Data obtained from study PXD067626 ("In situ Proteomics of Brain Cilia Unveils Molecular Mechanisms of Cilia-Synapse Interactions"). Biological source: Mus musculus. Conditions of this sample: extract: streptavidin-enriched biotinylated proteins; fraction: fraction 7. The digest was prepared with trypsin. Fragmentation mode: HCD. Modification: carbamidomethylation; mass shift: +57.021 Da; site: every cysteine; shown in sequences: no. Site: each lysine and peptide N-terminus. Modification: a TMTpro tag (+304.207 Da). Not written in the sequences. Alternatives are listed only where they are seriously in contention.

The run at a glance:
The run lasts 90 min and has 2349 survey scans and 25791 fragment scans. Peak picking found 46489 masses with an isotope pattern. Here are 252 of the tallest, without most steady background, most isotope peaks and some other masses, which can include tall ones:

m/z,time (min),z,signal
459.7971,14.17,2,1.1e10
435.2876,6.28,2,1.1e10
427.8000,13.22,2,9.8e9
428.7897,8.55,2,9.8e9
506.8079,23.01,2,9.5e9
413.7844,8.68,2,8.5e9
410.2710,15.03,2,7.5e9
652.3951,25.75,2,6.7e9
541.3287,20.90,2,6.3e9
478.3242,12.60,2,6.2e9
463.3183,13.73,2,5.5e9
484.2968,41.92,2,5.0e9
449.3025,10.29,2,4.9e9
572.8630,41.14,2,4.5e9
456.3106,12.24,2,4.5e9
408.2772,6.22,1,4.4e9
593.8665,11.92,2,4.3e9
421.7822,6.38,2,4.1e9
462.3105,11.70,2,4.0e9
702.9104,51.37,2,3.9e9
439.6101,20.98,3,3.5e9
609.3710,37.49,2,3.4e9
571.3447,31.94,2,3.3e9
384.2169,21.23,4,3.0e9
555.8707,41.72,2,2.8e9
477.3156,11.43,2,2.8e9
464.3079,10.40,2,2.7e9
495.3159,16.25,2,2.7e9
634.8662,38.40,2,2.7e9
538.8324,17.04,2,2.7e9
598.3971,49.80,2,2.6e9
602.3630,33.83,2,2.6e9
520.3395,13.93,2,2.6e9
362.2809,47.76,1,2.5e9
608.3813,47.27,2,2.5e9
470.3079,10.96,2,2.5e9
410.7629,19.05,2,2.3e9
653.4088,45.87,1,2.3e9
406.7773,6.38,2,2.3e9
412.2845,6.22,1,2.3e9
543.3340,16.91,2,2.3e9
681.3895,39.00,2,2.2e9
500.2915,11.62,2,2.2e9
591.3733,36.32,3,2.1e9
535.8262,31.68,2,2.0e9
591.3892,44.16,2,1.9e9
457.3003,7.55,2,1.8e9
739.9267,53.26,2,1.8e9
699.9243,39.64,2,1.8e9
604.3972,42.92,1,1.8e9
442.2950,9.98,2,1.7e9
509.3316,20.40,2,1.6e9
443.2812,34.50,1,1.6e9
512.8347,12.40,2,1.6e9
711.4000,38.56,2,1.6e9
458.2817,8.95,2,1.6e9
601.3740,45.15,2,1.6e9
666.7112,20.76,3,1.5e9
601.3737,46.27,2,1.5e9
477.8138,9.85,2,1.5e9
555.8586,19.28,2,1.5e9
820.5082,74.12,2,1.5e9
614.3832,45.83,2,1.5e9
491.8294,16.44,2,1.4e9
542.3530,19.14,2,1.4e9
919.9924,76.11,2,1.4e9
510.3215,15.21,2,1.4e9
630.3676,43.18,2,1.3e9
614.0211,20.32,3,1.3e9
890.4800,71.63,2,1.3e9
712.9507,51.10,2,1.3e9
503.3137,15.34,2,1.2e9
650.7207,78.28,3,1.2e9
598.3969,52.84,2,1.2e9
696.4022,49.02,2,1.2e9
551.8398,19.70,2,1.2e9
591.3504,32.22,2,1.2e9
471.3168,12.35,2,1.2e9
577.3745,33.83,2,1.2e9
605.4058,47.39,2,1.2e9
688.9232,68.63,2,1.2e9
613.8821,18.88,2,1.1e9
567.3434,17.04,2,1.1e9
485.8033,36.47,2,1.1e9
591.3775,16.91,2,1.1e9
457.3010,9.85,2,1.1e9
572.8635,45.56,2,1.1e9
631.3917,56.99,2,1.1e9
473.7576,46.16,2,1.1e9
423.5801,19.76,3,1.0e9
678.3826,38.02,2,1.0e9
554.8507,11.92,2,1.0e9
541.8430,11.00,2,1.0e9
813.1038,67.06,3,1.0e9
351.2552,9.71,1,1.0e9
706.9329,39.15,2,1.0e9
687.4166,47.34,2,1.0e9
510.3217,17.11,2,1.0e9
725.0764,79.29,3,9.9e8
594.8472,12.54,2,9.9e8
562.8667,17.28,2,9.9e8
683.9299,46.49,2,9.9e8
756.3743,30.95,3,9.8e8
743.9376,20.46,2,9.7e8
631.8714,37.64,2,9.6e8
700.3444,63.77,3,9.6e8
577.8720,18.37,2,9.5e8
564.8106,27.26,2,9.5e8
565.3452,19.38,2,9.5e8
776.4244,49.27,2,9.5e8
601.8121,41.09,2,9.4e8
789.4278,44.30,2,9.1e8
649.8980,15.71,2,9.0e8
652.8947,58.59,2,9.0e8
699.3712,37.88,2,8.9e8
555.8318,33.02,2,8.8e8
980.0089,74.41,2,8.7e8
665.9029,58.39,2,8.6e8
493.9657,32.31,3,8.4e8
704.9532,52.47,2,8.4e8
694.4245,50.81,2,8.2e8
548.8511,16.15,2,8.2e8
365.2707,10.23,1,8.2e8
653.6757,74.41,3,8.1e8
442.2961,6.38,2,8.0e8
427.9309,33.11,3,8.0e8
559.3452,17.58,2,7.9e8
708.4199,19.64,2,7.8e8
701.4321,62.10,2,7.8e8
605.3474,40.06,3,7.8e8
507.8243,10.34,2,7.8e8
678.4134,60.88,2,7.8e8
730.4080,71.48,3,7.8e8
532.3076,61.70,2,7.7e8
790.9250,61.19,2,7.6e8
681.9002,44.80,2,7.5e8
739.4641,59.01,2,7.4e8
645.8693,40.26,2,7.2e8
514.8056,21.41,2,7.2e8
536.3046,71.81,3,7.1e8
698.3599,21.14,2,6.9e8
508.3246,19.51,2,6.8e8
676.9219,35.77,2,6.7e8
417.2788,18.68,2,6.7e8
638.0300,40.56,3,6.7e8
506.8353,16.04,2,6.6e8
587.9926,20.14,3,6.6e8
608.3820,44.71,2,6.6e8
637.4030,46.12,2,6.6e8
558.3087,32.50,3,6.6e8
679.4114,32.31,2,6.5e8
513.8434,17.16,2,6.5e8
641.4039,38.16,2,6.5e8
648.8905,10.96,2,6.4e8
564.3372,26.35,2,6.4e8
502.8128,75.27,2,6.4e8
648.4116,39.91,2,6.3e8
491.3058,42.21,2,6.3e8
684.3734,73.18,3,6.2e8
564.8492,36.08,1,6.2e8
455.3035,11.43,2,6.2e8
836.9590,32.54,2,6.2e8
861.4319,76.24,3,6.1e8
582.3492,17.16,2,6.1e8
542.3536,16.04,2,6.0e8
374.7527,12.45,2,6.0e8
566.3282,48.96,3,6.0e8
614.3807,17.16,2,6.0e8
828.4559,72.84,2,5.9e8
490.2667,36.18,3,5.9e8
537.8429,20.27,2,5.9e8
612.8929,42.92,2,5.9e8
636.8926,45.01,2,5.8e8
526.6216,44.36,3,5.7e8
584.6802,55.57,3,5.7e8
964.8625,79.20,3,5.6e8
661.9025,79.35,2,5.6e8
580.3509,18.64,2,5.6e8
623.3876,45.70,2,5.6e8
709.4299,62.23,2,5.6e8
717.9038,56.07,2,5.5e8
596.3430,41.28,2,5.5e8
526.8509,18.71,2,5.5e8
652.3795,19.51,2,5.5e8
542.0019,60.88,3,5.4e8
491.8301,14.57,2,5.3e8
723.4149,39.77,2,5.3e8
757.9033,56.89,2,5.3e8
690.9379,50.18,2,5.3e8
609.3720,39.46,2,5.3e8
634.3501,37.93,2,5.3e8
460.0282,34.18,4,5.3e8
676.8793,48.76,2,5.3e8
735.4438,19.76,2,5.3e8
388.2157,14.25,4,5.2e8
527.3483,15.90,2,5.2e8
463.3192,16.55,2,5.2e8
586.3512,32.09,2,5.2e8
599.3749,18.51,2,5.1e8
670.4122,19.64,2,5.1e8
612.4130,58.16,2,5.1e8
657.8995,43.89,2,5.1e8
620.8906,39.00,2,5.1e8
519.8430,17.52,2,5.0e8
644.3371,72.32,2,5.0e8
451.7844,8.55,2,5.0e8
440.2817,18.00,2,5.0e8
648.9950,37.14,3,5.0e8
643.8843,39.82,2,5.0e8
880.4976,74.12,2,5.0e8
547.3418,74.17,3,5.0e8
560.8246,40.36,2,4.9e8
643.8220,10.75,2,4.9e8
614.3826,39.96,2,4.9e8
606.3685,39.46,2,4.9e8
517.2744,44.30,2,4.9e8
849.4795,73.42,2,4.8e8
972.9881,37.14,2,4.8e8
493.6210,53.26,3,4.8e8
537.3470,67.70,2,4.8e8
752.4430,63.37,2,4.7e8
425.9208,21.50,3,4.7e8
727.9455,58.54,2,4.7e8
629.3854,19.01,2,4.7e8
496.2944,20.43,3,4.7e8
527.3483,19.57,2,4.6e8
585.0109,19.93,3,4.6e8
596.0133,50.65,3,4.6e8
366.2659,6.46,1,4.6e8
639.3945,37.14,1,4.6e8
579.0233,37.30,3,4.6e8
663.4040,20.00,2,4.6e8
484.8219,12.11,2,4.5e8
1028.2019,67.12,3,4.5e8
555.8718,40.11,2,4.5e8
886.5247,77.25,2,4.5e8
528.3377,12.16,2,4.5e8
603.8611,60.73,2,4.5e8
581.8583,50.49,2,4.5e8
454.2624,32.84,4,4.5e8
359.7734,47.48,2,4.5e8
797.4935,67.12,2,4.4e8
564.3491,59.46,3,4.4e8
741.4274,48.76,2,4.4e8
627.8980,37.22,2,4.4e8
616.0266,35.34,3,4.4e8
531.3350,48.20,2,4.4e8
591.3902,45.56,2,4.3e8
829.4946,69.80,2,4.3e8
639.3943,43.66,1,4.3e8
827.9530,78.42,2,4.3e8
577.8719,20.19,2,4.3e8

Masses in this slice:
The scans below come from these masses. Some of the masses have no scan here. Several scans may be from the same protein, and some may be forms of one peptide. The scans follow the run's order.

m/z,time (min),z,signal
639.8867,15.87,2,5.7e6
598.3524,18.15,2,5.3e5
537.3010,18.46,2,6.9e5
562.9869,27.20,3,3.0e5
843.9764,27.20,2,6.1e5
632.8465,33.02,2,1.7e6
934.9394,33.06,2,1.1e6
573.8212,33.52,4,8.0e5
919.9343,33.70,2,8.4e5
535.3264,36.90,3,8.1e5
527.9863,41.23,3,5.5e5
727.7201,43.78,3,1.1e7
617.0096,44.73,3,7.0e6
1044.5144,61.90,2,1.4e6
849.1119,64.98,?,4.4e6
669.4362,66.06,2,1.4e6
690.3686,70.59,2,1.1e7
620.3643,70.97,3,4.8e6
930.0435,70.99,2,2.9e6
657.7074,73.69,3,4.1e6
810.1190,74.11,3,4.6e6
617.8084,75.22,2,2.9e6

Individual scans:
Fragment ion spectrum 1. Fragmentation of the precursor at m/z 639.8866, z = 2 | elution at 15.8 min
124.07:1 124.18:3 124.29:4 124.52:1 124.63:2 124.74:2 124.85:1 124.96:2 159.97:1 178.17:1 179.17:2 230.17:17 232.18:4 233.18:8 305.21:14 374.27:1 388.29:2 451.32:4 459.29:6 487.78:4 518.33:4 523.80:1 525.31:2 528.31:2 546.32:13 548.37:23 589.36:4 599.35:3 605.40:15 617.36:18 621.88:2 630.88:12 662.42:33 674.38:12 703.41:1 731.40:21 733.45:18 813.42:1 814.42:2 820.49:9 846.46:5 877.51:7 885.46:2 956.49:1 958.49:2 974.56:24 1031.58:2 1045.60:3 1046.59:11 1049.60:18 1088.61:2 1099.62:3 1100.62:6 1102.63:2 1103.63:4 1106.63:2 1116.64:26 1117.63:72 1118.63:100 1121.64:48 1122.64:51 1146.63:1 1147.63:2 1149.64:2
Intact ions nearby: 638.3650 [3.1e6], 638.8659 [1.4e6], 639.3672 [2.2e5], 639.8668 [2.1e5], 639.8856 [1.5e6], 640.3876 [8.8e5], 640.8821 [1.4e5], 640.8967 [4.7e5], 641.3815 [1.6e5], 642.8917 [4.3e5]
Best hit: PGSAGGPK
Estimated probability: 0.99
Other contenders: none
Source protein: CLIP-associating protein 2 (Clasp2, Q8BRT1)
Ions assigned: 305.21 (whole tag) | 374.27 (a1) | 451.32 (y1) | 459.29 (b2) | 518.33 (a3) | 528.31 (b3-H2O) | 546.32 (b3) | 548.37 (y2) | 589.36 (a4) | 599.35 (b4-H2O) | 605.40 (y3) | 617.36 (b4) | 630.88 (p-H2O++) | 662.42 (y4) | 674.38 (b5) | 703.41 (a6) | 731.40 (b6) | 733.45 (y5) | 820.49 (y6) | 877.51 (y7)

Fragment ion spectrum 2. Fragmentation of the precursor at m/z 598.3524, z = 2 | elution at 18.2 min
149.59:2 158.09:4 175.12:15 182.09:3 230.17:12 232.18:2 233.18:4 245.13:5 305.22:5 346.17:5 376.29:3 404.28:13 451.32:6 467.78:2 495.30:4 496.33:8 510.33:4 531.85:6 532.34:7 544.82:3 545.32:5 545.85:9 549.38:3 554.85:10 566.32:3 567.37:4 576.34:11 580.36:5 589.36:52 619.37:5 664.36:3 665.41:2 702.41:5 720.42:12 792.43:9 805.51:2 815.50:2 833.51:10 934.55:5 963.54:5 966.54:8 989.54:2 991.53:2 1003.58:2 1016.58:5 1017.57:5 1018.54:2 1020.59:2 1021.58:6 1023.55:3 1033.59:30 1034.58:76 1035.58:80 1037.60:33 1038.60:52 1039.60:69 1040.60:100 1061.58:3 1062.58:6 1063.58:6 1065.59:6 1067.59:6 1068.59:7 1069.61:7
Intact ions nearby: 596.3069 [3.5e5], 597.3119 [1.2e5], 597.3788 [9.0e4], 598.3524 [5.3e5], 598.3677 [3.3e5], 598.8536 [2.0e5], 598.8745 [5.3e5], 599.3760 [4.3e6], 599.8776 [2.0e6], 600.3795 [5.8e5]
Best hit: VQSTITSR
Estimated probability: 0.90
Other contenders: none
Source protein: Inter-alpha-trypsin inhibitor heavy chain H2 (Itih2, Q61703)
Ions assigned: 158.09 (y1-NH3) | 175.12 (y1) | 245.13 (y2-NH3) | 305.22 (whole tag) | 346.17 (y3-NH3) | 376.29 (a1) | 404.28 (b1) | 532.34 (b2) | 619.37 (b3) | 664.36 (y6) | 702.41 (b4-H2O) | 720.42 (b4) | 792.43 (y7) | 805.51 (a5) | 815.50 (b5-H2O) | 833.51 (b5) | 934.55 (b6) | 1003.58 (b7-H2O) | 1021.58 (b7)

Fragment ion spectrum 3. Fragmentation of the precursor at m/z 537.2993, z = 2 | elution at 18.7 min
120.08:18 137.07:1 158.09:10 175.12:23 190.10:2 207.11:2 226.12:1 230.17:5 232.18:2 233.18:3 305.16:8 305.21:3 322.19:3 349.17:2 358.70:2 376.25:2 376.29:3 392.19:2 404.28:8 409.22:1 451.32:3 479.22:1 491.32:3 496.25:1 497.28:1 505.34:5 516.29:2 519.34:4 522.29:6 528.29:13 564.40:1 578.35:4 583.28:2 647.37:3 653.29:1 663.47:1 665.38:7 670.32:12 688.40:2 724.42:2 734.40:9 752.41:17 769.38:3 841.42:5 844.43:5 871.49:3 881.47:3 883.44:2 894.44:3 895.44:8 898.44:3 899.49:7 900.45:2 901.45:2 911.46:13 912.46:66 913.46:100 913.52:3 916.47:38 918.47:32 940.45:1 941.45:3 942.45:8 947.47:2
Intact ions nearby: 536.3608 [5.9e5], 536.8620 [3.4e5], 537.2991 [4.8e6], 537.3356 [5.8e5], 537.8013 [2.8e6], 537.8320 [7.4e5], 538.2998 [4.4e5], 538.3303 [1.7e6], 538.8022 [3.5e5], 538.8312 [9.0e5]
Best hit: VSSSSFR
Estimated probability: 0.99
Other contenders: none
Source protein: Bifunctional coenzyme A synthase (Coasy, Q9DBL7)
Ions assigned: 120.08 (Imm-F) | 158.09 (y1-NH3) | 175.12 (y1) | 305.16 (y2-NH3) | 305.21 (whole tag) | 322.19 (y2) | 376.29 (a1) | 392.19 (y3-NH3) | 404.28 (b1) | 409.22 (y3) | 479.22 (y4-NH3) | 491.32 (b2) | 496.25 (y4) | 528.29 (p-H2O++) | 578.35 (b3) | 583.28 (y5) | 647.37 (b4-H2O) | 653.29 (y6-NH3) | 665.38 (b4) | 670.32 (y6) | 724.42 (a5) | 734.40 (b5-H2O) | 752.41 (b5) | 871.49 (a6) | 881.47 (b6-H2O) | 899.49 (b6)

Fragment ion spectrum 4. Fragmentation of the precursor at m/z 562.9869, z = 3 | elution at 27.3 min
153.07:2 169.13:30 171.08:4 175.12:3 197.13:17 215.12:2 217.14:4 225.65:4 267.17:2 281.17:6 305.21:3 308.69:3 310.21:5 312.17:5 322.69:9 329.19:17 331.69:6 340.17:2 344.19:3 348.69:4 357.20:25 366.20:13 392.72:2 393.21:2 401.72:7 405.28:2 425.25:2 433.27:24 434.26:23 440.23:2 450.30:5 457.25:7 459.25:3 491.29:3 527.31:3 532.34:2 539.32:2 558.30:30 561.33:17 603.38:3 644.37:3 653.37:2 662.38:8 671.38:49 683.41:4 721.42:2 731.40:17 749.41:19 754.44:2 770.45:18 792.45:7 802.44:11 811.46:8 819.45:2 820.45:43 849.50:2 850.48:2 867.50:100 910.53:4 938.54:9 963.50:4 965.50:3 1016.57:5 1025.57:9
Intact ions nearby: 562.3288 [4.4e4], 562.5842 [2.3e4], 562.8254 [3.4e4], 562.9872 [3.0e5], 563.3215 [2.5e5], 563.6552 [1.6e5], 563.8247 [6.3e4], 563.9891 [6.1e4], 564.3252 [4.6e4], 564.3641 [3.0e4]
Best hit: QQTSAPVLTQPGR
Estimated probability: 0.99
Other contenders: none
Source protein: Rho GTPase-activating protein 21 (Arhgap21, Q6DFV3)
Ions assigned: 169.13 (int. PV-CO) | 175.12 (y1) | 197.13 (int. PV) | 215.12 (y2-NH3) | 305.21 (whole tag) | 310.21 (int. PVL) | 312.17 (y3-NH3) | 329.19 (y3) | 405.28 (a1) | 425.25 (y8-H2O++) | 433.27 (b1) | 434.26 (y8++) | 440.23 (y4-NH3) | 457.25 (y4) | 539.32 (int. PVLTQ) | 558.30 (y5) | 561.33 (b2) | 644.37 (b3-H2O) | 653.37 (y6-H2O) | 662.38 (b3) | 671.38 (y6) | 721.42 (a4) | 731.40 (b4-H2O) | 749.41 (b4) | 770.45 (y7) | 792.45 (a5) | 802.44 (b5-H2O) | 820.45 (b5) | 849.50 (y8-H2O) | 850.48 (y8-NH3) | 867.50 (y8) | 938.54 (y9) | 1016.57 (b7) | 1025.57 (y10)

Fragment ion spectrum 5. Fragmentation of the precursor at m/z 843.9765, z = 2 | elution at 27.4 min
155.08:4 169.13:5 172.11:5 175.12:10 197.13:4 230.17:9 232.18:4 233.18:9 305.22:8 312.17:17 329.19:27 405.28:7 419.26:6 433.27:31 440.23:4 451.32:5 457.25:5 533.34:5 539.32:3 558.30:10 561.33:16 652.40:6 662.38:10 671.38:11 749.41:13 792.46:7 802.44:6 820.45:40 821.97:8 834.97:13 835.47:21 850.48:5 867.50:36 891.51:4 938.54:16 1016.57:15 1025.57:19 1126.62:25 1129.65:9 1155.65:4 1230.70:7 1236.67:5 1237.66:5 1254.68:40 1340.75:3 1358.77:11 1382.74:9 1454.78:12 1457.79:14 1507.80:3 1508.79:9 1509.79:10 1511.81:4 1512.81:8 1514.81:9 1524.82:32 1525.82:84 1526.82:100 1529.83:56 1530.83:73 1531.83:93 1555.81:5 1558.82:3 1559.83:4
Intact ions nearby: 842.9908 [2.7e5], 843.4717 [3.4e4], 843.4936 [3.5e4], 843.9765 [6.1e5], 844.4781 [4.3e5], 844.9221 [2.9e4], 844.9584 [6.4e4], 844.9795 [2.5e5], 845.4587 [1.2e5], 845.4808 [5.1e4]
The same neutral mass as scan 4, at another charge and at about the same time. Recurring here: that scan's y1, y3, y4, y5, y6, y8, y9 and y10.
Best hit: QQTSAPVLTQPGR
Estimated probability: 0.99
Other contenders: none
Source protein: Rho GTPase-activating protein 21 (Arhgap21, Q6DFV3)
Ions assigned: 155.08 (int. PG) | 169.13 (int. PV-CO) | 175.12 (y1) | 197.13 (int. PV) | 305.22 (whole tag) | 312.17 (y3-NH3) | 329.19 (y3) | 405.28 (a1) | 433.27 (b1) | 440.23 (y4-NH3) | 457.25 (y4) | 539.32 (int. PVLTQ) | 558.30 (y5) | 561.33 (b2) | 662.38 (b3) | 671.38 (y6) | 749.41 (b4) | 792.46 (a5) | 802.44 (b5-H2O) | 820.45 (b5) | 834.97 (p-H2O++) | 835.47 (p-NH3++) | 850.48 (y8-NH3) | 867.50 (y8) | 938.54 (y9) | 1016.57 (b7) | 1025.57 (y10) | 1126.62 (y11) | 1129.65 (b8) | 1230.70 (b9) | 1236.67 (y12-H2O) | 1237.66 (y12-NH3) | 1254.68 (y12) | 1340.75 (b10-H2O) | 1358.77 (b10)

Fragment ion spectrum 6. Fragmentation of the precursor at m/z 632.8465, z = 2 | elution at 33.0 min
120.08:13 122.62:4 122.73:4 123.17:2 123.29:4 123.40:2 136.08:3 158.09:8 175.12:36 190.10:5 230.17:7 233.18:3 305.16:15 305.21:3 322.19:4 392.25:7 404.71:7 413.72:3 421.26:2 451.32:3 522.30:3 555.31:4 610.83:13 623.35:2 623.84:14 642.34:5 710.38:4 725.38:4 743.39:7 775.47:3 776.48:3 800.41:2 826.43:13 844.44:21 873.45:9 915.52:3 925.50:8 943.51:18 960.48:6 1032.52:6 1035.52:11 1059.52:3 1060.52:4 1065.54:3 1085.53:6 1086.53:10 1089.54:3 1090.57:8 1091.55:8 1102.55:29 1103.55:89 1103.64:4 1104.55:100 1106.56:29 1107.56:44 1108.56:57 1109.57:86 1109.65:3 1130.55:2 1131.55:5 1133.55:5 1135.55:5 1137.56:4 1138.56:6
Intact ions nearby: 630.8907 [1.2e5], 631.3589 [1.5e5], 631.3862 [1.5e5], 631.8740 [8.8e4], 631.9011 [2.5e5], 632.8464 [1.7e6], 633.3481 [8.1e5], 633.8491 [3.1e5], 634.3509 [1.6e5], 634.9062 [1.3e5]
Best hit: SYSTTVFR
Estimated probability: 0.99
Other contenders: none
Source protein: Oxysterol-binding protein 1 (Osbp, Q3B7Z2)
Ions assigned: 120.08 (Imm-F) | 136.08 (Imm-Y) | 158.09 (y1-NH3) | 175.12 (y1) | 305.16 (y2-NH3) | 305.21 (whole tag) | 322.19 (y2) | 392.25 (b1) | 421.26 (y3) | 522.30 (y4) | 555.31 (b2) | 623.35 (y5) | 623.84 (p-H2O++) | 642.34 (b3) | 710.38 (y6) | 725.38 (b4-H2O) | 743.39 (b4) | 826.43 (b5-H2O) | 844.44 (b5) | 873.45 (y7) | 915.52 (a6) | 925.50 (b6-H2O) | 943.51 (b6) | 1090.57 (b7)

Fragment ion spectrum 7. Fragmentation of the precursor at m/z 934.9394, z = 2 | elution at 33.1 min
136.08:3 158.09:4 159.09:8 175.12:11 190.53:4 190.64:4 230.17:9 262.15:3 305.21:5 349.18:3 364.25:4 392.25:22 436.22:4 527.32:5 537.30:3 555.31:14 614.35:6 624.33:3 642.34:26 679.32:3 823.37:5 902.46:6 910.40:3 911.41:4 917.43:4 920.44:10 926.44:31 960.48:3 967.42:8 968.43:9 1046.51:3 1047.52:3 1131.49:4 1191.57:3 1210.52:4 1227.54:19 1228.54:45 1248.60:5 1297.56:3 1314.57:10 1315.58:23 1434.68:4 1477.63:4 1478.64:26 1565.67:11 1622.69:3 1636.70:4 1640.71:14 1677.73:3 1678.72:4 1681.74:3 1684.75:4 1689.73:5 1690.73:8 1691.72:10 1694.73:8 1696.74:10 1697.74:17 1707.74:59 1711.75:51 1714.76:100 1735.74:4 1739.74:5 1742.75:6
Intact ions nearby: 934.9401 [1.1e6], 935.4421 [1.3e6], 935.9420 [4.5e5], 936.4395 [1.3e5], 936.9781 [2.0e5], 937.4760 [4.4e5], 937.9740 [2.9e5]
Best hit: SYSPYGSGSGWSSSR
Estimated probability: 0.99
Other contenders: none
Source protein: Hornerin (HRNR, Q86YZ3, Homo sapiens), a common contaminant
Ions assigned: 136.08 (Imm-Y) | 158.09 (y1-NH3) | 159.09 (Imm-W) | 175.12 (y1) | 262.15 (y2) | 305.21 (whole tag) | 349.18 (y3) | 364.25 (a1) | 392.25 (b1) | 436.22 (y4) | 527.32 (a2) | 537.30 (b2-H2O) | 555.31 (b2) | 614.35 (a3) | 624.33 (b3-H2O) | 642.34 (b3) | 679.32 (y6) | 823.37 (y8) | 902.46 (b5) | 910.40 (y9) | 967.42 (y10) | 968.43 (y10 13C) | 1046.51 (b7) | 1047.52 (b7 13C) | 1210.52 (y12-NH3) | 1227.54 (y12) | 1314.57 (y13) | 1477.63 (y14)

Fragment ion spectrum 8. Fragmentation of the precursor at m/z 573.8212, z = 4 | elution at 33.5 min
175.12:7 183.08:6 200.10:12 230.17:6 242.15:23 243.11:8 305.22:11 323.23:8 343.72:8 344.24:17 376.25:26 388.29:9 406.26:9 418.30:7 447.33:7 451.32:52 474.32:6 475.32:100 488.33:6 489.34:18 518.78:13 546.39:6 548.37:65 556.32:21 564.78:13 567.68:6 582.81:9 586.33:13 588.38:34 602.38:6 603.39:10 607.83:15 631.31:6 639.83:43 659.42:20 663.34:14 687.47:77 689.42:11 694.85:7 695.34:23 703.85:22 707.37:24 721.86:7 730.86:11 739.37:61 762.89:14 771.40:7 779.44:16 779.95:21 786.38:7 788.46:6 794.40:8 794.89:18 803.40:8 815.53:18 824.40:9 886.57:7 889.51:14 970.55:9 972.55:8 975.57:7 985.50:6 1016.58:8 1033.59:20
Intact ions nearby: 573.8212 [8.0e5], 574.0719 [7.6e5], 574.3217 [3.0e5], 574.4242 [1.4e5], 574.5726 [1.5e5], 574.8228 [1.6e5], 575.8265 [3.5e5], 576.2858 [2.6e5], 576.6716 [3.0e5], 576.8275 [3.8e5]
Best hit: AVVLQAQNQM[+15.9949]TEAHK
Estimated probability: 0.99
Other contenders: none
Source protein: Anaphase-promoting complex subunit 5 (Anapc5, Q8BTZ4)
Ions assigned: 200.10 (int. QA) | 242.15 (int. LQ) | 243.11 (int. QN) | 305.22 (whole tag) | 376.25 (b1) | 447.33 (a2) | 451.32 (y1) | 475.32 (b2) | 518.78 (y6++) | 546.39 (a3) | 582.81 (y7++) | 588.38 (y2) | 607.83 (y8-CH4SO++) | 631.31 (y8-NH3++) | 639.83 (y8++) | 659.42 (y3) | 687.47 (b4) | 694.85 (y9-H2O++) | 695.34 (y9-NH3++) | 703.85 (y9++) | 707.37 (y10-CH4SO++) | 730.86 (y10-NH3++) | 739.37 (y10++) | 771.40 (y11-CH4SO++) | 788.46 (y4) | 794.40 (y11-H2O++) | 794.89 (y11-NH3++) | 803.40 (y11++) | 815.53 (b5) | 886.57 (b6) | 889.51 (y5) | 972.55 (y6-CH4SO)

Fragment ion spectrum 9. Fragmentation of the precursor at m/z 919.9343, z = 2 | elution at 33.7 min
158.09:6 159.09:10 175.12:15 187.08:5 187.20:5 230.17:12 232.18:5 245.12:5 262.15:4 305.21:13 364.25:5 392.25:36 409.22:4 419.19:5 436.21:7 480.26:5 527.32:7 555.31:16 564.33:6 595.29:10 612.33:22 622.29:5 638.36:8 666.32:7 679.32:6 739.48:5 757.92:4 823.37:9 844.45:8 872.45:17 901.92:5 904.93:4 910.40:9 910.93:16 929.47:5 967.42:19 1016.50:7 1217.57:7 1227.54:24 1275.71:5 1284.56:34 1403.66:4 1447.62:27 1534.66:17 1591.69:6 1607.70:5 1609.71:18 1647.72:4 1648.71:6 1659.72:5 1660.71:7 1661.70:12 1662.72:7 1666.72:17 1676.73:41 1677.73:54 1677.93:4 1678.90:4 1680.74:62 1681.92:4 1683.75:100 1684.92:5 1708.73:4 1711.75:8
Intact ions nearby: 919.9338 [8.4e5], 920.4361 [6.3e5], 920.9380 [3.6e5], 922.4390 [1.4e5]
Best hit: SYGPYGSGSGWSSSR
Estimated probability: 0.99
Other contenders: none
Source protein: Hornerin (HRNR, Q86YZ3, Homo sapiens), a common contaminant
Ions assigned: 158.09 (y1-NH3) | 159.09 (Imm-W) | 175.12 (y1) | 245.12 (y2-NH3) | 262.15 (y2) | 305.21 (whole tag) | 364.25 (a1) | 392.25 (b1) | 419.19 (y4-NH3) | 436.21 (y4) | 527.32 (a2) | 555.31 (b2) | 612.33 (b3) | 622.29 (y5) | 679.32 (y6) | 823.37 (y8) | 844.45 (a5) | 872.45 (b5) | 910.40 (y9) | 910.93 (p-H2O++) | 929.47 (b6) | 967.42 (y10) | 1016.50 (b7) | 1217.57 (b10) | 1227.54 (y12) | 1284.56 (y13) | 1403.66 (b11) | 1447.62 (y14)

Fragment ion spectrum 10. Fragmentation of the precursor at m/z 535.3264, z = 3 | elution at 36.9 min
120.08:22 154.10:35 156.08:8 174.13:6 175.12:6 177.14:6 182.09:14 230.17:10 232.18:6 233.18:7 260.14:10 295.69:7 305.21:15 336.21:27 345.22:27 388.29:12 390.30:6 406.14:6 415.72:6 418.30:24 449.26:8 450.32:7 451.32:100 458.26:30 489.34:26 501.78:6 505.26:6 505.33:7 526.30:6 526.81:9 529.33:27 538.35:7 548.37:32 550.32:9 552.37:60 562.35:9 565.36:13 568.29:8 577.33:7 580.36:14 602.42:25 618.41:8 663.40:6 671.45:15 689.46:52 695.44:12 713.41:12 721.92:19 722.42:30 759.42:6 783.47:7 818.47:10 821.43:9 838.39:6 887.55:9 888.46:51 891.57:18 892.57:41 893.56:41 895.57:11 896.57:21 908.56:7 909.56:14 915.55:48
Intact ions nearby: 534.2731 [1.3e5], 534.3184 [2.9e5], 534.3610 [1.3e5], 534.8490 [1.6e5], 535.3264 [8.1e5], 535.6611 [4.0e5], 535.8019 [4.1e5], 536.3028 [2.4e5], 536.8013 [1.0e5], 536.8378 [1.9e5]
Best hit: LALSPEHTK
Estimated probability: 0.99
Other contenders: none
Source protein: Neutrophil cytosol factor 2 (Ncf2, O70145)
Ions assigned: 305.21 (whole tag) | 336.21 (y3-H2O++) | 345.22 (y3++) | 390.30 (a1) | 418.30 (b1) | 449.26 (y5-H2O++) | 451.32 (y1) | 458.26 (y5++) | 489.34 (b2) | 501.78 (y6++) | 526.81 (b7++) | 529.33 (p-H2O+++) | 552.37 (y2) | 577.33 (b8++) | 602.42 (b3) | 671.45 (b4-H2O) | 689.46 (b4) | 818.47 (y4) | 887.55 (a6) | 915.55 (b6)

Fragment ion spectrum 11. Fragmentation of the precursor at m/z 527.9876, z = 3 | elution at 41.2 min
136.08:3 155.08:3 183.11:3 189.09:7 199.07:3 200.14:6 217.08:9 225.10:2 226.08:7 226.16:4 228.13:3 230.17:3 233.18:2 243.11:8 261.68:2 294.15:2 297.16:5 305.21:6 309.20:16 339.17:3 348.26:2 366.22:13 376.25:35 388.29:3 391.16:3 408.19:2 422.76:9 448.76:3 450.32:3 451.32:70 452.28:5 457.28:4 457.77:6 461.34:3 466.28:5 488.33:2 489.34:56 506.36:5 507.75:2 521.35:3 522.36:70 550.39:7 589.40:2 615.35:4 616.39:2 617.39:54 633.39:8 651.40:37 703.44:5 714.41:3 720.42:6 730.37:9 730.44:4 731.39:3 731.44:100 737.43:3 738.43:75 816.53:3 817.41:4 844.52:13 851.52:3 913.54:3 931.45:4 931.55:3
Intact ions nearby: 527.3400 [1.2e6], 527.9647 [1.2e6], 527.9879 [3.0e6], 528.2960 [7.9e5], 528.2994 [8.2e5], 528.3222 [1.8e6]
Best hit: AIQNLSEAK
Estimated probability: 0.99
Other contenders: none
Source protein: Anaphase-promoting complex subunit 5 (Anapc5, Q8BTZ4)
Ions assigned: 189.09 (int. SE-CO) | 199.07 (int. SE-H2O) | 200.14 (int. NL-CO) | 217.08 (int. SE) | 226.16 (y1++) | 228.13 (int. NL) | 243.11 (int. QN) | 261.68 (y2++) | 305.21 (whole tag) | 348.26 (a1) | 376.25 (b1) | 451.32 (y1) | 461.34 (a2) | 489.34 (b2) | 522.36 (y2) | 589.40 (a3) | 617.39 (b3) | 633.39 (y3-H2O) | 651.40 (y3) | 703.44 (a4) | 714.41 (b4-NH3) | 720.42 (y4-H2O) | 731.44 (b4) | 738.43 (y4) | 816.53 (a5) | 844.52 (b5) | 851.52 (y5) | 913.54 (b6-H2O) | 931.55 (b6)

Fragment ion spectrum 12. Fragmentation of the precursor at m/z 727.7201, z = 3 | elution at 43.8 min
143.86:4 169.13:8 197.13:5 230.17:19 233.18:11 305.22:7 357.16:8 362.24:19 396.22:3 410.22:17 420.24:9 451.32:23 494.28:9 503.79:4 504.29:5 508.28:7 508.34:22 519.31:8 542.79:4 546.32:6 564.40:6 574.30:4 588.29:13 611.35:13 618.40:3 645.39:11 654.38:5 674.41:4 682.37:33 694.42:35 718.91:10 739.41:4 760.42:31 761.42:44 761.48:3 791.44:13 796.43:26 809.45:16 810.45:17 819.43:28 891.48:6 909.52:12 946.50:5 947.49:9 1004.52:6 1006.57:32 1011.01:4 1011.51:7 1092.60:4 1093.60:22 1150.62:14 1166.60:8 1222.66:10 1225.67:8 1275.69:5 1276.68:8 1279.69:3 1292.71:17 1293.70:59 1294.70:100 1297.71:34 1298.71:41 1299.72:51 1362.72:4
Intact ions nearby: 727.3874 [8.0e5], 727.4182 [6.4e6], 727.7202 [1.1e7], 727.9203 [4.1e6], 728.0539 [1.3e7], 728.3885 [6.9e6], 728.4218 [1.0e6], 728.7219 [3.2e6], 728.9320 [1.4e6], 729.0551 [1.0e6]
Best hit: DVYHPVCPLGQCK
Estimated probability: 0.99
Other contenders: none
Source protein: Diacylglycerol kinase eta (Dgkh, D3YXJ0)
Ions assigned: 305.22 (whole tag) | 357.16 (int. PVC) | 396.22 (int. PLGQ) | 410.22 (b4++) | 420.24 (b1) | 451.32 (y1) | 503.79 (y6++) | 504.29 (y6++ 13C) | 508.28 (b6++) | 519.31 (b2) | 588.29 (b7++) | 611.35 (y2) | 654.38 (a3) | 682.37 (b3) | 739.41 (y3) | 791.44 (a4) | 796.43 (y4) | 819.43 (b4) | 909.52 (y5) | 1006.57 (y6) | 1166.60 (y7) | 1362.72 (y9)
Probably co-isolated: GPSVDWGK, 2+, precursor 727.42. Ions: 508.34 (y2) | 546.32 (b3) | 645.39 (b4) | 694.42 (y3) | 760.42 (b5) | 809.45 (y4) | 946.50 (b6) | 1092.60 (y7)

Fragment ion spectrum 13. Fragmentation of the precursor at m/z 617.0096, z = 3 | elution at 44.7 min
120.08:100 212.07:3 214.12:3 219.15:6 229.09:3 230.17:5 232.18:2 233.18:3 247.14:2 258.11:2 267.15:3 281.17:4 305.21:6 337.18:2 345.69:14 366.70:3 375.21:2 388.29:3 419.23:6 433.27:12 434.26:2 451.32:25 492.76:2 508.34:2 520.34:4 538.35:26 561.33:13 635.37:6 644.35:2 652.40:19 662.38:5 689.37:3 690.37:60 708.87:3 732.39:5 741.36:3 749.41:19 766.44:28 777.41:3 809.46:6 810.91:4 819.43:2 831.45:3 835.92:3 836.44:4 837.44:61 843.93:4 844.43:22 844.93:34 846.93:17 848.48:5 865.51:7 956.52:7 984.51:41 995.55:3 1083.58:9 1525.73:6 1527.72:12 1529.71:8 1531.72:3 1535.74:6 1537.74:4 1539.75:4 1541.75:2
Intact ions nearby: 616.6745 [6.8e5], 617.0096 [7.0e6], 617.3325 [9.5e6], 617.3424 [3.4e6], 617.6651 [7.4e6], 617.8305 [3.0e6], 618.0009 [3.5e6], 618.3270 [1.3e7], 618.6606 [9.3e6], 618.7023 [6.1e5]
Best hit: QQEFFVNNSK
Estimated probability: 0.99
Other contenders: none
Source protein: Disheveled-associated activator of morphogenesis 1 (Daam1, Q8BPM0)
Ions assigned: 120.08 (Imm-F) | 214.12 (int. VN) | 219.15 (int. FV-CO) | 229.09 (int. NN) | 247.14 (int. FV) | 258.11 (int. QE) | 305.21 (whole tag) | 375.21 (y4-NH3++) | 433.27 (b1) | 451.32 (y1) | 520.34 (y2-H2O) | 538.35 (y2) | 561.33 (b2) | 635.37 (y3-NH3) | 652.40 (y3) | 662.38 (a3) | 690.37 (b3) | 708.87 (y9++) | 749.41 (y4-NH3) | 766.44 (y4) | 819.43 (b4-H2O) | 837.44 (b4) | 848.48 (y5-NH3) | 865.51 (y5) | 956.52 (a5) | 984.51 (b5) | 995.55 (y6-NH3) | 1083.58 (b6)

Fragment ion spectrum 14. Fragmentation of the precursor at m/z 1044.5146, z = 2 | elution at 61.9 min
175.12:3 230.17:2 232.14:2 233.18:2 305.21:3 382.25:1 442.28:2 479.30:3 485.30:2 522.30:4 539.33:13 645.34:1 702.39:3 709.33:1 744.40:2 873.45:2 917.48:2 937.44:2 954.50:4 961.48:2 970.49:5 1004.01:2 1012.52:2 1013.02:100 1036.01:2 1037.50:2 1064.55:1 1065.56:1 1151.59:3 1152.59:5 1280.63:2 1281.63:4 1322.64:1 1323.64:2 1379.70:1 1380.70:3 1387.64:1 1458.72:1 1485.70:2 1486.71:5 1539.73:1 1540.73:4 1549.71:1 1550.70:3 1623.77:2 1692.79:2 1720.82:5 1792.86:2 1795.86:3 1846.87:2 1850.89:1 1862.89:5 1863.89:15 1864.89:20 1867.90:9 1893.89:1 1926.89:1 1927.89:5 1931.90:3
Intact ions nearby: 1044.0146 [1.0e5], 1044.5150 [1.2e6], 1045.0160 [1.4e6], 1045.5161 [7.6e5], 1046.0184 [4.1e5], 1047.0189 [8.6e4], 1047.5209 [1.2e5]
Best hit: PM[+15.9949]CVESFSQYPPLGR
Estimated probability: 0.95
Other contenders: none
Source protein: Elongation factor 1-alpha 2 (Eef1a2, P62631)
Ions assigned: 175.12 (y1) | 232.14 (y2) | 305.21 (whole tag) | 442.28 (y4) | 485.30 (b2-CH4SO) | 522.30 (y5-NH3) | 539.33 (y5) | 645.34 (b3-CH4SO) | 702.39 (y6) | 709.33 (b3) | 744.40 (b4-CH4SO) | 873.45 (b5-CH4SO) | 917.48 (y8) | 937.44 (b5) | 1012.52 (p-CH4SO++) | 1036.01 (p-NH3++) | 1064.55 (y9) | 1065.56 (y9 13C) | 1151.59 (y10) | 1280.63 (y11) | 1322.64 (b9-CH4SO) | 1323.64 (b9-CH4SO 13C) | 1379.70 (y12) | 1485.70 (b10-CH4SO) | 1539.73 (y13) | 1549.71 (b10)

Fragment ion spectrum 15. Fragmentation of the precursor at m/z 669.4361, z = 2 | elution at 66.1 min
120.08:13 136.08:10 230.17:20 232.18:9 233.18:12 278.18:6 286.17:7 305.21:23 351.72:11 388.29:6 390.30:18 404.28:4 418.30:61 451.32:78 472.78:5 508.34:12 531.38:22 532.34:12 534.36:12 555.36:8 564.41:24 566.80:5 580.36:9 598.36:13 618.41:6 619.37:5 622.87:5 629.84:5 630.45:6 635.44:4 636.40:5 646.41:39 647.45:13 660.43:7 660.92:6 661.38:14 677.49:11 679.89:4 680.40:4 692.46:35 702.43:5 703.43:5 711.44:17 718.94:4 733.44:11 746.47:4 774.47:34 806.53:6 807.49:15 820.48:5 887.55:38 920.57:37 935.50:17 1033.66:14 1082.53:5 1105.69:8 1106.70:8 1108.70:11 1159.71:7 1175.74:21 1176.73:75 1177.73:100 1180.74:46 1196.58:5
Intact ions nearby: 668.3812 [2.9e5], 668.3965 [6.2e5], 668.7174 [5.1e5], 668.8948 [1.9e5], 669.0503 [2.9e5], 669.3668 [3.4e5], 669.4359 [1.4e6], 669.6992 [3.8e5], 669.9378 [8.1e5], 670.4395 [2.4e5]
Best hit: LLDGALK
Estimated probability: 0.99
Other contenders: none
Source protein: CLIP-associating protein 2 (Clasp2, Q8BRT1)
Ions assigned: 305.21 (whole tag) | 390.30 (a1) | 418.30 (b1) | 451.32 (y1) | 531.38 (b2) | 564.41 (y2) | 618.41 (a3) | 635.44 (y3) | 646.41 (b3) | 660.43 (p-H2O++) | 660.92 (p-NH3++) | 692.46 (y4) | 703.43 (b4) | 746.47 (a5) | 774.47 (b5) | 807.49 (y5) | 887.55 (b6) | 920.57 (y6)

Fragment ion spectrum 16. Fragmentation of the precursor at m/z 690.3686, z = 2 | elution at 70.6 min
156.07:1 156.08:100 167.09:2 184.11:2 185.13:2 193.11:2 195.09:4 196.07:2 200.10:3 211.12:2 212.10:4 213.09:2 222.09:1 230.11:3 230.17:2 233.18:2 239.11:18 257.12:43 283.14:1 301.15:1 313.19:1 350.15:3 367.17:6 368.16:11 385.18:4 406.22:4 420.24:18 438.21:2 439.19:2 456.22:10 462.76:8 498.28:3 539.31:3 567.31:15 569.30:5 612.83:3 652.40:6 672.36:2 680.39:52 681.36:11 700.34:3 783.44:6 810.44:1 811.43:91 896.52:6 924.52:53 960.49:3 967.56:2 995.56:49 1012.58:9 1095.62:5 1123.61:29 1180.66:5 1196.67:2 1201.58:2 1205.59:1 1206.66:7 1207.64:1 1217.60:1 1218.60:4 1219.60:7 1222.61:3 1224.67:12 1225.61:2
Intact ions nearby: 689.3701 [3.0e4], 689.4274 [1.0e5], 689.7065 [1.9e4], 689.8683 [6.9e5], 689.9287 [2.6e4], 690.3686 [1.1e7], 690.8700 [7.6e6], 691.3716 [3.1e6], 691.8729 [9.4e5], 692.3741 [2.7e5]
Best hit: DFLMLAQTH
Estimated probability: 0.99
Other contenders: none
Source protein: Oxysterol-binding protein 1 (Osbp, Q3B7Z2)
Ions assigned: 156.08 (y1) | 185.13 (int. LA) | 200.10 (int. AQ) | 212.10 (int. QT-H2O) | 230.11 (int. QT) | 239.11 (y2-H2O) | 257.12 (y2) | 283.14 (int. AQT-H2O) | 301.15 (int. AQT) | 313.19 (int. LAQ) | 367.17 (y3-H2O) | 368.16 (y3-NH3) | 385.18 (y3) | 420.24 (b1) | 438.21 (y4-H2O) | 439.19 (y4-NH3) | 456.22 (y4) | 539.31 (a2) | 567.31 (b2) | 569.30 (y5) | 652.40 (a3) | 680.39 (b3) | 681.36 (p-H2O++) | 700.34 (y6) | 783.44 (a4) | 811.43 (b4) | 896.52 (a5) | 924.52 (b5) | 960.49 (y8) | 967.56 (a6) | 995.56 (b6) | 1095.62 (a7) | 1123.61 (b7) | 1196.67 (a8) | 1206.66 (b8-H2O) | 1207.64 (b8-NH3) | 1224.67 (b8)

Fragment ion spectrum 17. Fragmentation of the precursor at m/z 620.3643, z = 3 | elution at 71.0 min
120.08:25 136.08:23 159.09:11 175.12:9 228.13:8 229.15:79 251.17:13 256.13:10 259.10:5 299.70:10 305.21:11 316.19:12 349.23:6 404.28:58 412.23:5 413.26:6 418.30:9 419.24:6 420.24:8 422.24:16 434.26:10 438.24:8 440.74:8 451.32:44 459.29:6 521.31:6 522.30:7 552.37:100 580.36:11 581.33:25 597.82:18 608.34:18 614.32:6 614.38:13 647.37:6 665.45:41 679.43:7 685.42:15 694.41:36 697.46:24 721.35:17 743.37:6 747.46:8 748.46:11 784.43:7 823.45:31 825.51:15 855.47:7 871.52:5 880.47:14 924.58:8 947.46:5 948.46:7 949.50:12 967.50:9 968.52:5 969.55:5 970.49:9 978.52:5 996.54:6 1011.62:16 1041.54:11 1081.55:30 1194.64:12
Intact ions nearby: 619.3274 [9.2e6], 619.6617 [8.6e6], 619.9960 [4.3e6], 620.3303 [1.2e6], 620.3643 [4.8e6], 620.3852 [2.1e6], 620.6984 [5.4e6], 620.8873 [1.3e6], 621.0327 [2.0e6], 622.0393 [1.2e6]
Best hit: EFLEGSNLITK
Estimated probability: 0.99
Other contenders: none
Source protein: SLIT-ROBO Rho GTPase-activating protein 1 (Srgap1, Q91Z69)
Ions assigned: 120.08 (Imm-F) | 259.10 (int. GSN) | 305.21 (whole tag) | 434.26 (b1) | 451.32 (y1) | 552.37 (y2) | 581.33 (b2) | 665.45 (y3) | 694.41 (b3) | 823.45 (b4) | 880.47 (b5) | 949.50 (b6-H2O) | 967.50 (b6) | 1081.55 (b7) | 1194.64 (b8)

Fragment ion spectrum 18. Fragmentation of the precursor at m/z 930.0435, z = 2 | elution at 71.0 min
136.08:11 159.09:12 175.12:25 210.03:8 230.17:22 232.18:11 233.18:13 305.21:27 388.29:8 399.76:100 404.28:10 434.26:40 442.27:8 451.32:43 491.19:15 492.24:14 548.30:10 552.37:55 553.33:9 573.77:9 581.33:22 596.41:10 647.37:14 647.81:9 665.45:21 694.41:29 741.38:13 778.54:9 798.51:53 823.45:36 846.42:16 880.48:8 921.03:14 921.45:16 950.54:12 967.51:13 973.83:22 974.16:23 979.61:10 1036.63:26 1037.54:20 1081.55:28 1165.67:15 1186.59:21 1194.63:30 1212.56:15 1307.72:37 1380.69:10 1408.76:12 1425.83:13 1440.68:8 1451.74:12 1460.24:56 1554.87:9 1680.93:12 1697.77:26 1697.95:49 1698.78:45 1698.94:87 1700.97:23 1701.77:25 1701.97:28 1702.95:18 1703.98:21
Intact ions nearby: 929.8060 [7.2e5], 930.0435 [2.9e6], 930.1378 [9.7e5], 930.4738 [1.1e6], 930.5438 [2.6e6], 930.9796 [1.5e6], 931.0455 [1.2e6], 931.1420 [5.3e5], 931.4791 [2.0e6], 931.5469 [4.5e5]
The same neutral mass as scan 17, at another charge and at about the same time. The peaks in common include that scan's b4, b5, b6, b7, b8, y1, y2 and y3.
Best hit: EFLEGSNLITK
Estimated probability: 0.99
Other contenders: none
Source protein: SLIT-ROBO Rho GTPase-activating protein 1 (Srgap1, Q91Z69)
Ions assigned: 305.21 (whole tag) | 434.26 (b1) | 451.32 (y1) | 552.37 (y2) | 553.33 (a2) | 581.33 (b2) | 665.45 (y3) | 694.41 (b3) | 778.54 (y4) | 823.45 (b4) | 880.48 (b5) | 921.03 (p-H2O++) | 967.51 (b6) | 979.61 (y6) | 1036.63 (y7) | 1081.55 (b7) | 1165.67 (y8) | 1194.63 (b8) | 1307.72 (b9) | 1408.76 (b10) | 1425.83 (y10)

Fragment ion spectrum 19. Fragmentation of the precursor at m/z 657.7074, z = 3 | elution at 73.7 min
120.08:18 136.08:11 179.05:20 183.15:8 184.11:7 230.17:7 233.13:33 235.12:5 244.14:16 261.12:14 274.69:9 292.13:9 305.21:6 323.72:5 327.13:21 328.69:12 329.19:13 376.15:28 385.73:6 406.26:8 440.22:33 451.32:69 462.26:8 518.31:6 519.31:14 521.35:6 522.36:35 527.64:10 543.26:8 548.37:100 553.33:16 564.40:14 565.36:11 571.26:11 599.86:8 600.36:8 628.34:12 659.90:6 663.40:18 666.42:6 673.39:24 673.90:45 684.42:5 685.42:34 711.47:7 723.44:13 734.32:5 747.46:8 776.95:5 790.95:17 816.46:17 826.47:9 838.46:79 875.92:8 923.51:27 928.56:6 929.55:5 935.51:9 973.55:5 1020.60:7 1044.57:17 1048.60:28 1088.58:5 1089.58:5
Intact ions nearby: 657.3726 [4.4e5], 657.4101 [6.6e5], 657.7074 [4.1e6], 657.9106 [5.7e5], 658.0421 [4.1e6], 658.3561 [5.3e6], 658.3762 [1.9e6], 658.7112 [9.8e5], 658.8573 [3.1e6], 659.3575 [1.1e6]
Best hit: TFLGDPIPYDPK
Estimated probability: 0.99
Other contenders: none
Source protein: DGAT1/2-independent enzyme synthesizing storage lipids (Tmem68, Q9D850)
Ions assigned: 120.08 (Imm-F) | 136.08 (Imm-Y) | 233.13 (int. PY-CO) | 261.12 (int. PY) | 274.69 (y2++) | 305.21 (whole tag) | 376.15 (int. PYD) | 406.26 (b1) | 451.32 (y1) | 462.26 (y5++) | 548.37 (y2) | 553.33 (b2) | 663.40 (y3) | 666.42 (b3) | 723.44 (b4) | 826.47 (y4) | 838.46 (b5) | 923.51 (y5) | 935.51 (b6) | 1020.60 (a7) | 1048.60 (b7)

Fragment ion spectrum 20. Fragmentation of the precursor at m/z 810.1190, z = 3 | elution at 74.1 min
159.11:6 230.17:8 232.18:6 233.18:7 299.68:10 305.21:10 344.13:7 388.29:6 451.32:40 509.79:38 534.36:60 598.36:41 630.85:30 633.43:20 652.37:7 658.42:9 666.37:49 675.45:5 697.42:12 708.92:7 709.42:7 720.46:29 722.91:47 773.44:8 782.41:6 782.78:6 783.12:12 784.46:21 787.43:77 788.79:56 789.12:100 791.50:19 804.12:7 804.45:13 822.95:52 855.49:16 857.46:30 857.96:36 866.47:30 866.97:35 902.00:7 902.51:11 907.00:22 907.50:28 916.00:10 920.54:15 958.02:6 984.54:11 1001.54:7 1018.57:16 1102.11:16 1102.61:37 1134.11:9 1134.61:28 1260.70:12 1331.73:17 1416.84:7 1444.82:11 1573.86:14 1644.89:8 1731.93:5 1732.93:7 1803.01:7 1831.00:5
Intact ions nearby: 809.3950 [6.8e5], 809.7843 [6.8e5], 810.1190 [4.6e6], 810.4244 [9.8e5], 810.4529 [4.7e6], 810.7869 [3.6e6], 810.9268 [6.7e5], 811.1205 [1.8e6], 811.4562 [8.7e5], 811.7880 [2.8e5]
Best hit: TIRPMDIEAIEASVM[+15.9949]K
Estimated probability: 0.99
Other contenders: none
Source protein: Pyruvate dehydrogenase E1 component subunit beta, mitochondrial (Pdhb, Q9D051)
Ions assigned: 299.68 (y2++) | 305.21 (whole tag) | 344.13 (int. PMD) | 451.32 (y1) | 509.79 (b6++) | 534.36 (y2-CH4SO) | 598.36 (y2) | 630.85 (b8++) | 633.43 (y3-CH4SO) | 658.42 (b3-NH3) | 666.37 (b9++) | 675.45 (b3) | 697.42 (y3) | 720.46 (y4-CH4SO) | 722.91 (b10++) | 784.46 (y4) | 787.43 (b11++) | 788.79 (p-CH4SO+++) | 789.12 (p-CH4SO+++ 13C) | 791.50 (y5-CH4SO) | 804.12 (p-H2O+++) | 804.45 (p-NH3+++) | 822.95 (b12++) | 855.49 (y5) | 857.46 (b13-H2O++) | 857.96 (b13-H2O++ 13C) | 866.47 (b13++) | 866.97 (b13++ 13C) | 907.00 (b14-H2O++) | 907.50 (b14-H2O++ 13C) | 916.00 (b14++) | 920.54 (y6-CH4SO) | 984.54 (y6) | 1001.54 (b6-NH3) | 1018.57 (b6) | 1260.70 (b8) | 1331.73 (b9) | 1444.82 (b10) | 1573.86 (b11) | 1644.89 (b12) | 1731.93 (b13) | 1732.93 (b13 13C) | 1803.01 (a14) | 1831.00 (b14)

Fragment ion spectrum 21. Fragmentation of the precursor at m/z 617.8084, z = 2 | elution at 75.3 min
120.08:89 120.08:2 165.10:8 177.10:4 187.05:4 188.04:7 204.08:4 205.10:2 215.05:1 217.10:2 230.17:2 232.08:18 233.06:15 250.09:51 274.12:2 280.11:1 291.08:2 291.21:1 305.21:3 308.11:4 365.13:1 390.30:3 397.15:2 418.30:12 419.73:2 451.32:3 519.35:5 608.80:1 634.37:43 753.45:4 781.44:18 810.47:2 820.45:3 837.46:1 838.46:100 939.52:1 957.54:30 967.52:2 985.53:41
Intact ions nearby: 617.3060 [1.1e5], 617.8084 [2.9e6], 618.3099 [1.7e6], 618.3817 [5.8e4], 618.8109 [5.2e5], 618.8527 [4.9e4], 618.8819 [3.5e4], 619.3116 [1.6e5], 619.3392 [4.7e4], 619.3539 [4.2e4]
Best hit: LTDFGFCA
Estimated probability: 0.99
Other contenders: none
Source protein: Serine/threonine-protein kinase PAK 2 (Pak2, Q8CIN4) (or a close relative)
Ions assigned: 120.08 (Imm-F) | 177.10 (int. FG-CO) | 205.10 (int. FG) | 232.08 (y2-H2O) | 250.09 (y2) | 280.11 (int. FC-CO) | 305.21 (whole tag) | 308.11 (int. FC) | 365.13 (int. GFC) | 390.30 (a1) | 397.15 (y3) | 418.30 (b1) | 519.35 (b2) | 608.80 (p-H2O++) | 634.37 (b3) | 753.45 (a4) | 781.44 (b4) | 810.47 (a5) | 820.45 (b5-H2O) | 838.46 (b5) | 957.54 (a6) | 967.52 (b6-H2O) | 985.53 (b6)

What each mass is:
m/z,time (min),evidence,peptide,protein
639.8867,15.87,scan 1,PGSAGGPK,Clasp2
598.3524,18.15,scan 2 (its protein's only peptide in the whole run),VQSTITSR,Itih2 (rests on one peptide)
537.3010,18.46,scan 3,VSSSSFR,Coasy
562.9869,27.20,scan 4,QQTSAPVLTQPGR,Arhgap21
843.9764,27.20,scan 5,QQTSAPVLTQPGR,Arhgap21
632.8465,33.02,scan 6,SYSTTVFR,Osbp
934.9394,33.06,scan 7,SYSPYGSGSGWSSSR,"HRNR of Homo sapiens, a contaminant"
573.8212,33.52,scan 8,AVVLQAQNQM[+15.9949]TEAHK,Anapc5
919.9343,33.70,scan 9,SYGPYGSGSGWSSSR,"HRNR of Homo sapiens, a contaminant"
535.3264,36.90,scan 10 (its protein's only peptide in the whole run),LALSPEHTK,Ncf2 (rests on one peptide)
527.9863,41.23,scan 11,AIQNLSEAK,Anapc5
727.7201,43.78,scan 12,DVYHPVCPLGQCK,Dgkh
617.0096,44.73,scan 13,QQEFFVNNSK,Daam1
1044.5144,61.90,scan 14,PM[+15.9949]CVESFSQYPPLGR,Eef1a2
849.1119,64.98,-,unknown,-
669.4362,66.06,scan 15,LLDGALK,Clasp2
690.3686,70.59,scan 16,DFLMLAQTH,Osbp
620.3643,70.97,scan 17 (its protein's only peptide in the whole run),EFLEGSNLITK,Srgap1 (rests on one peptide)
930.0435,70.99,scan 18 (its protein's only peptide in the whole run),EFLEGSNLITK,Srgap1 (rests on one peptide)
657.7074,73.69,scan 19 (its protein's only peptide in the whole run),TFLGDPIPYDPK,Tmem68 (rests on one peptide)
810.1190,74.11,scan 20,TIRPMDIEAIEASVM[+15.9949]K,Pdhb
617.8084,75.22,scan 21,LTDFGFCA,Pak2 (or a close relative)

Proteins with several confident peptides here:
- Scans 1 and 15: 2 peptides of CLIP-associating protein 2 (Clasp2, Q8BRT1). These scans cover residues 51-58 and 142-148 of its 1286 residues.
- Scans 6 and 16: 2 peptides of Oxysterol-binding protein 1 (Osbp, Q3B7Z2). These scans cover residues 276-284 and 481-488 of its 805 residues.
- Scans 7 and 9: 2 peptides of Hornerin (HRNR, Q86YZ3, Homo sapiens), a common contaminant. These scans cover residues 1493-1507 and 1963-1977 of its 2850 residues.
- Scans 8 and 11: 2 peptides of Anaphase-promoting complex subunit 5 (Anapc5, Q8BTZ4). These scans cover residues 533-547 and 675-683 of its 740 residues.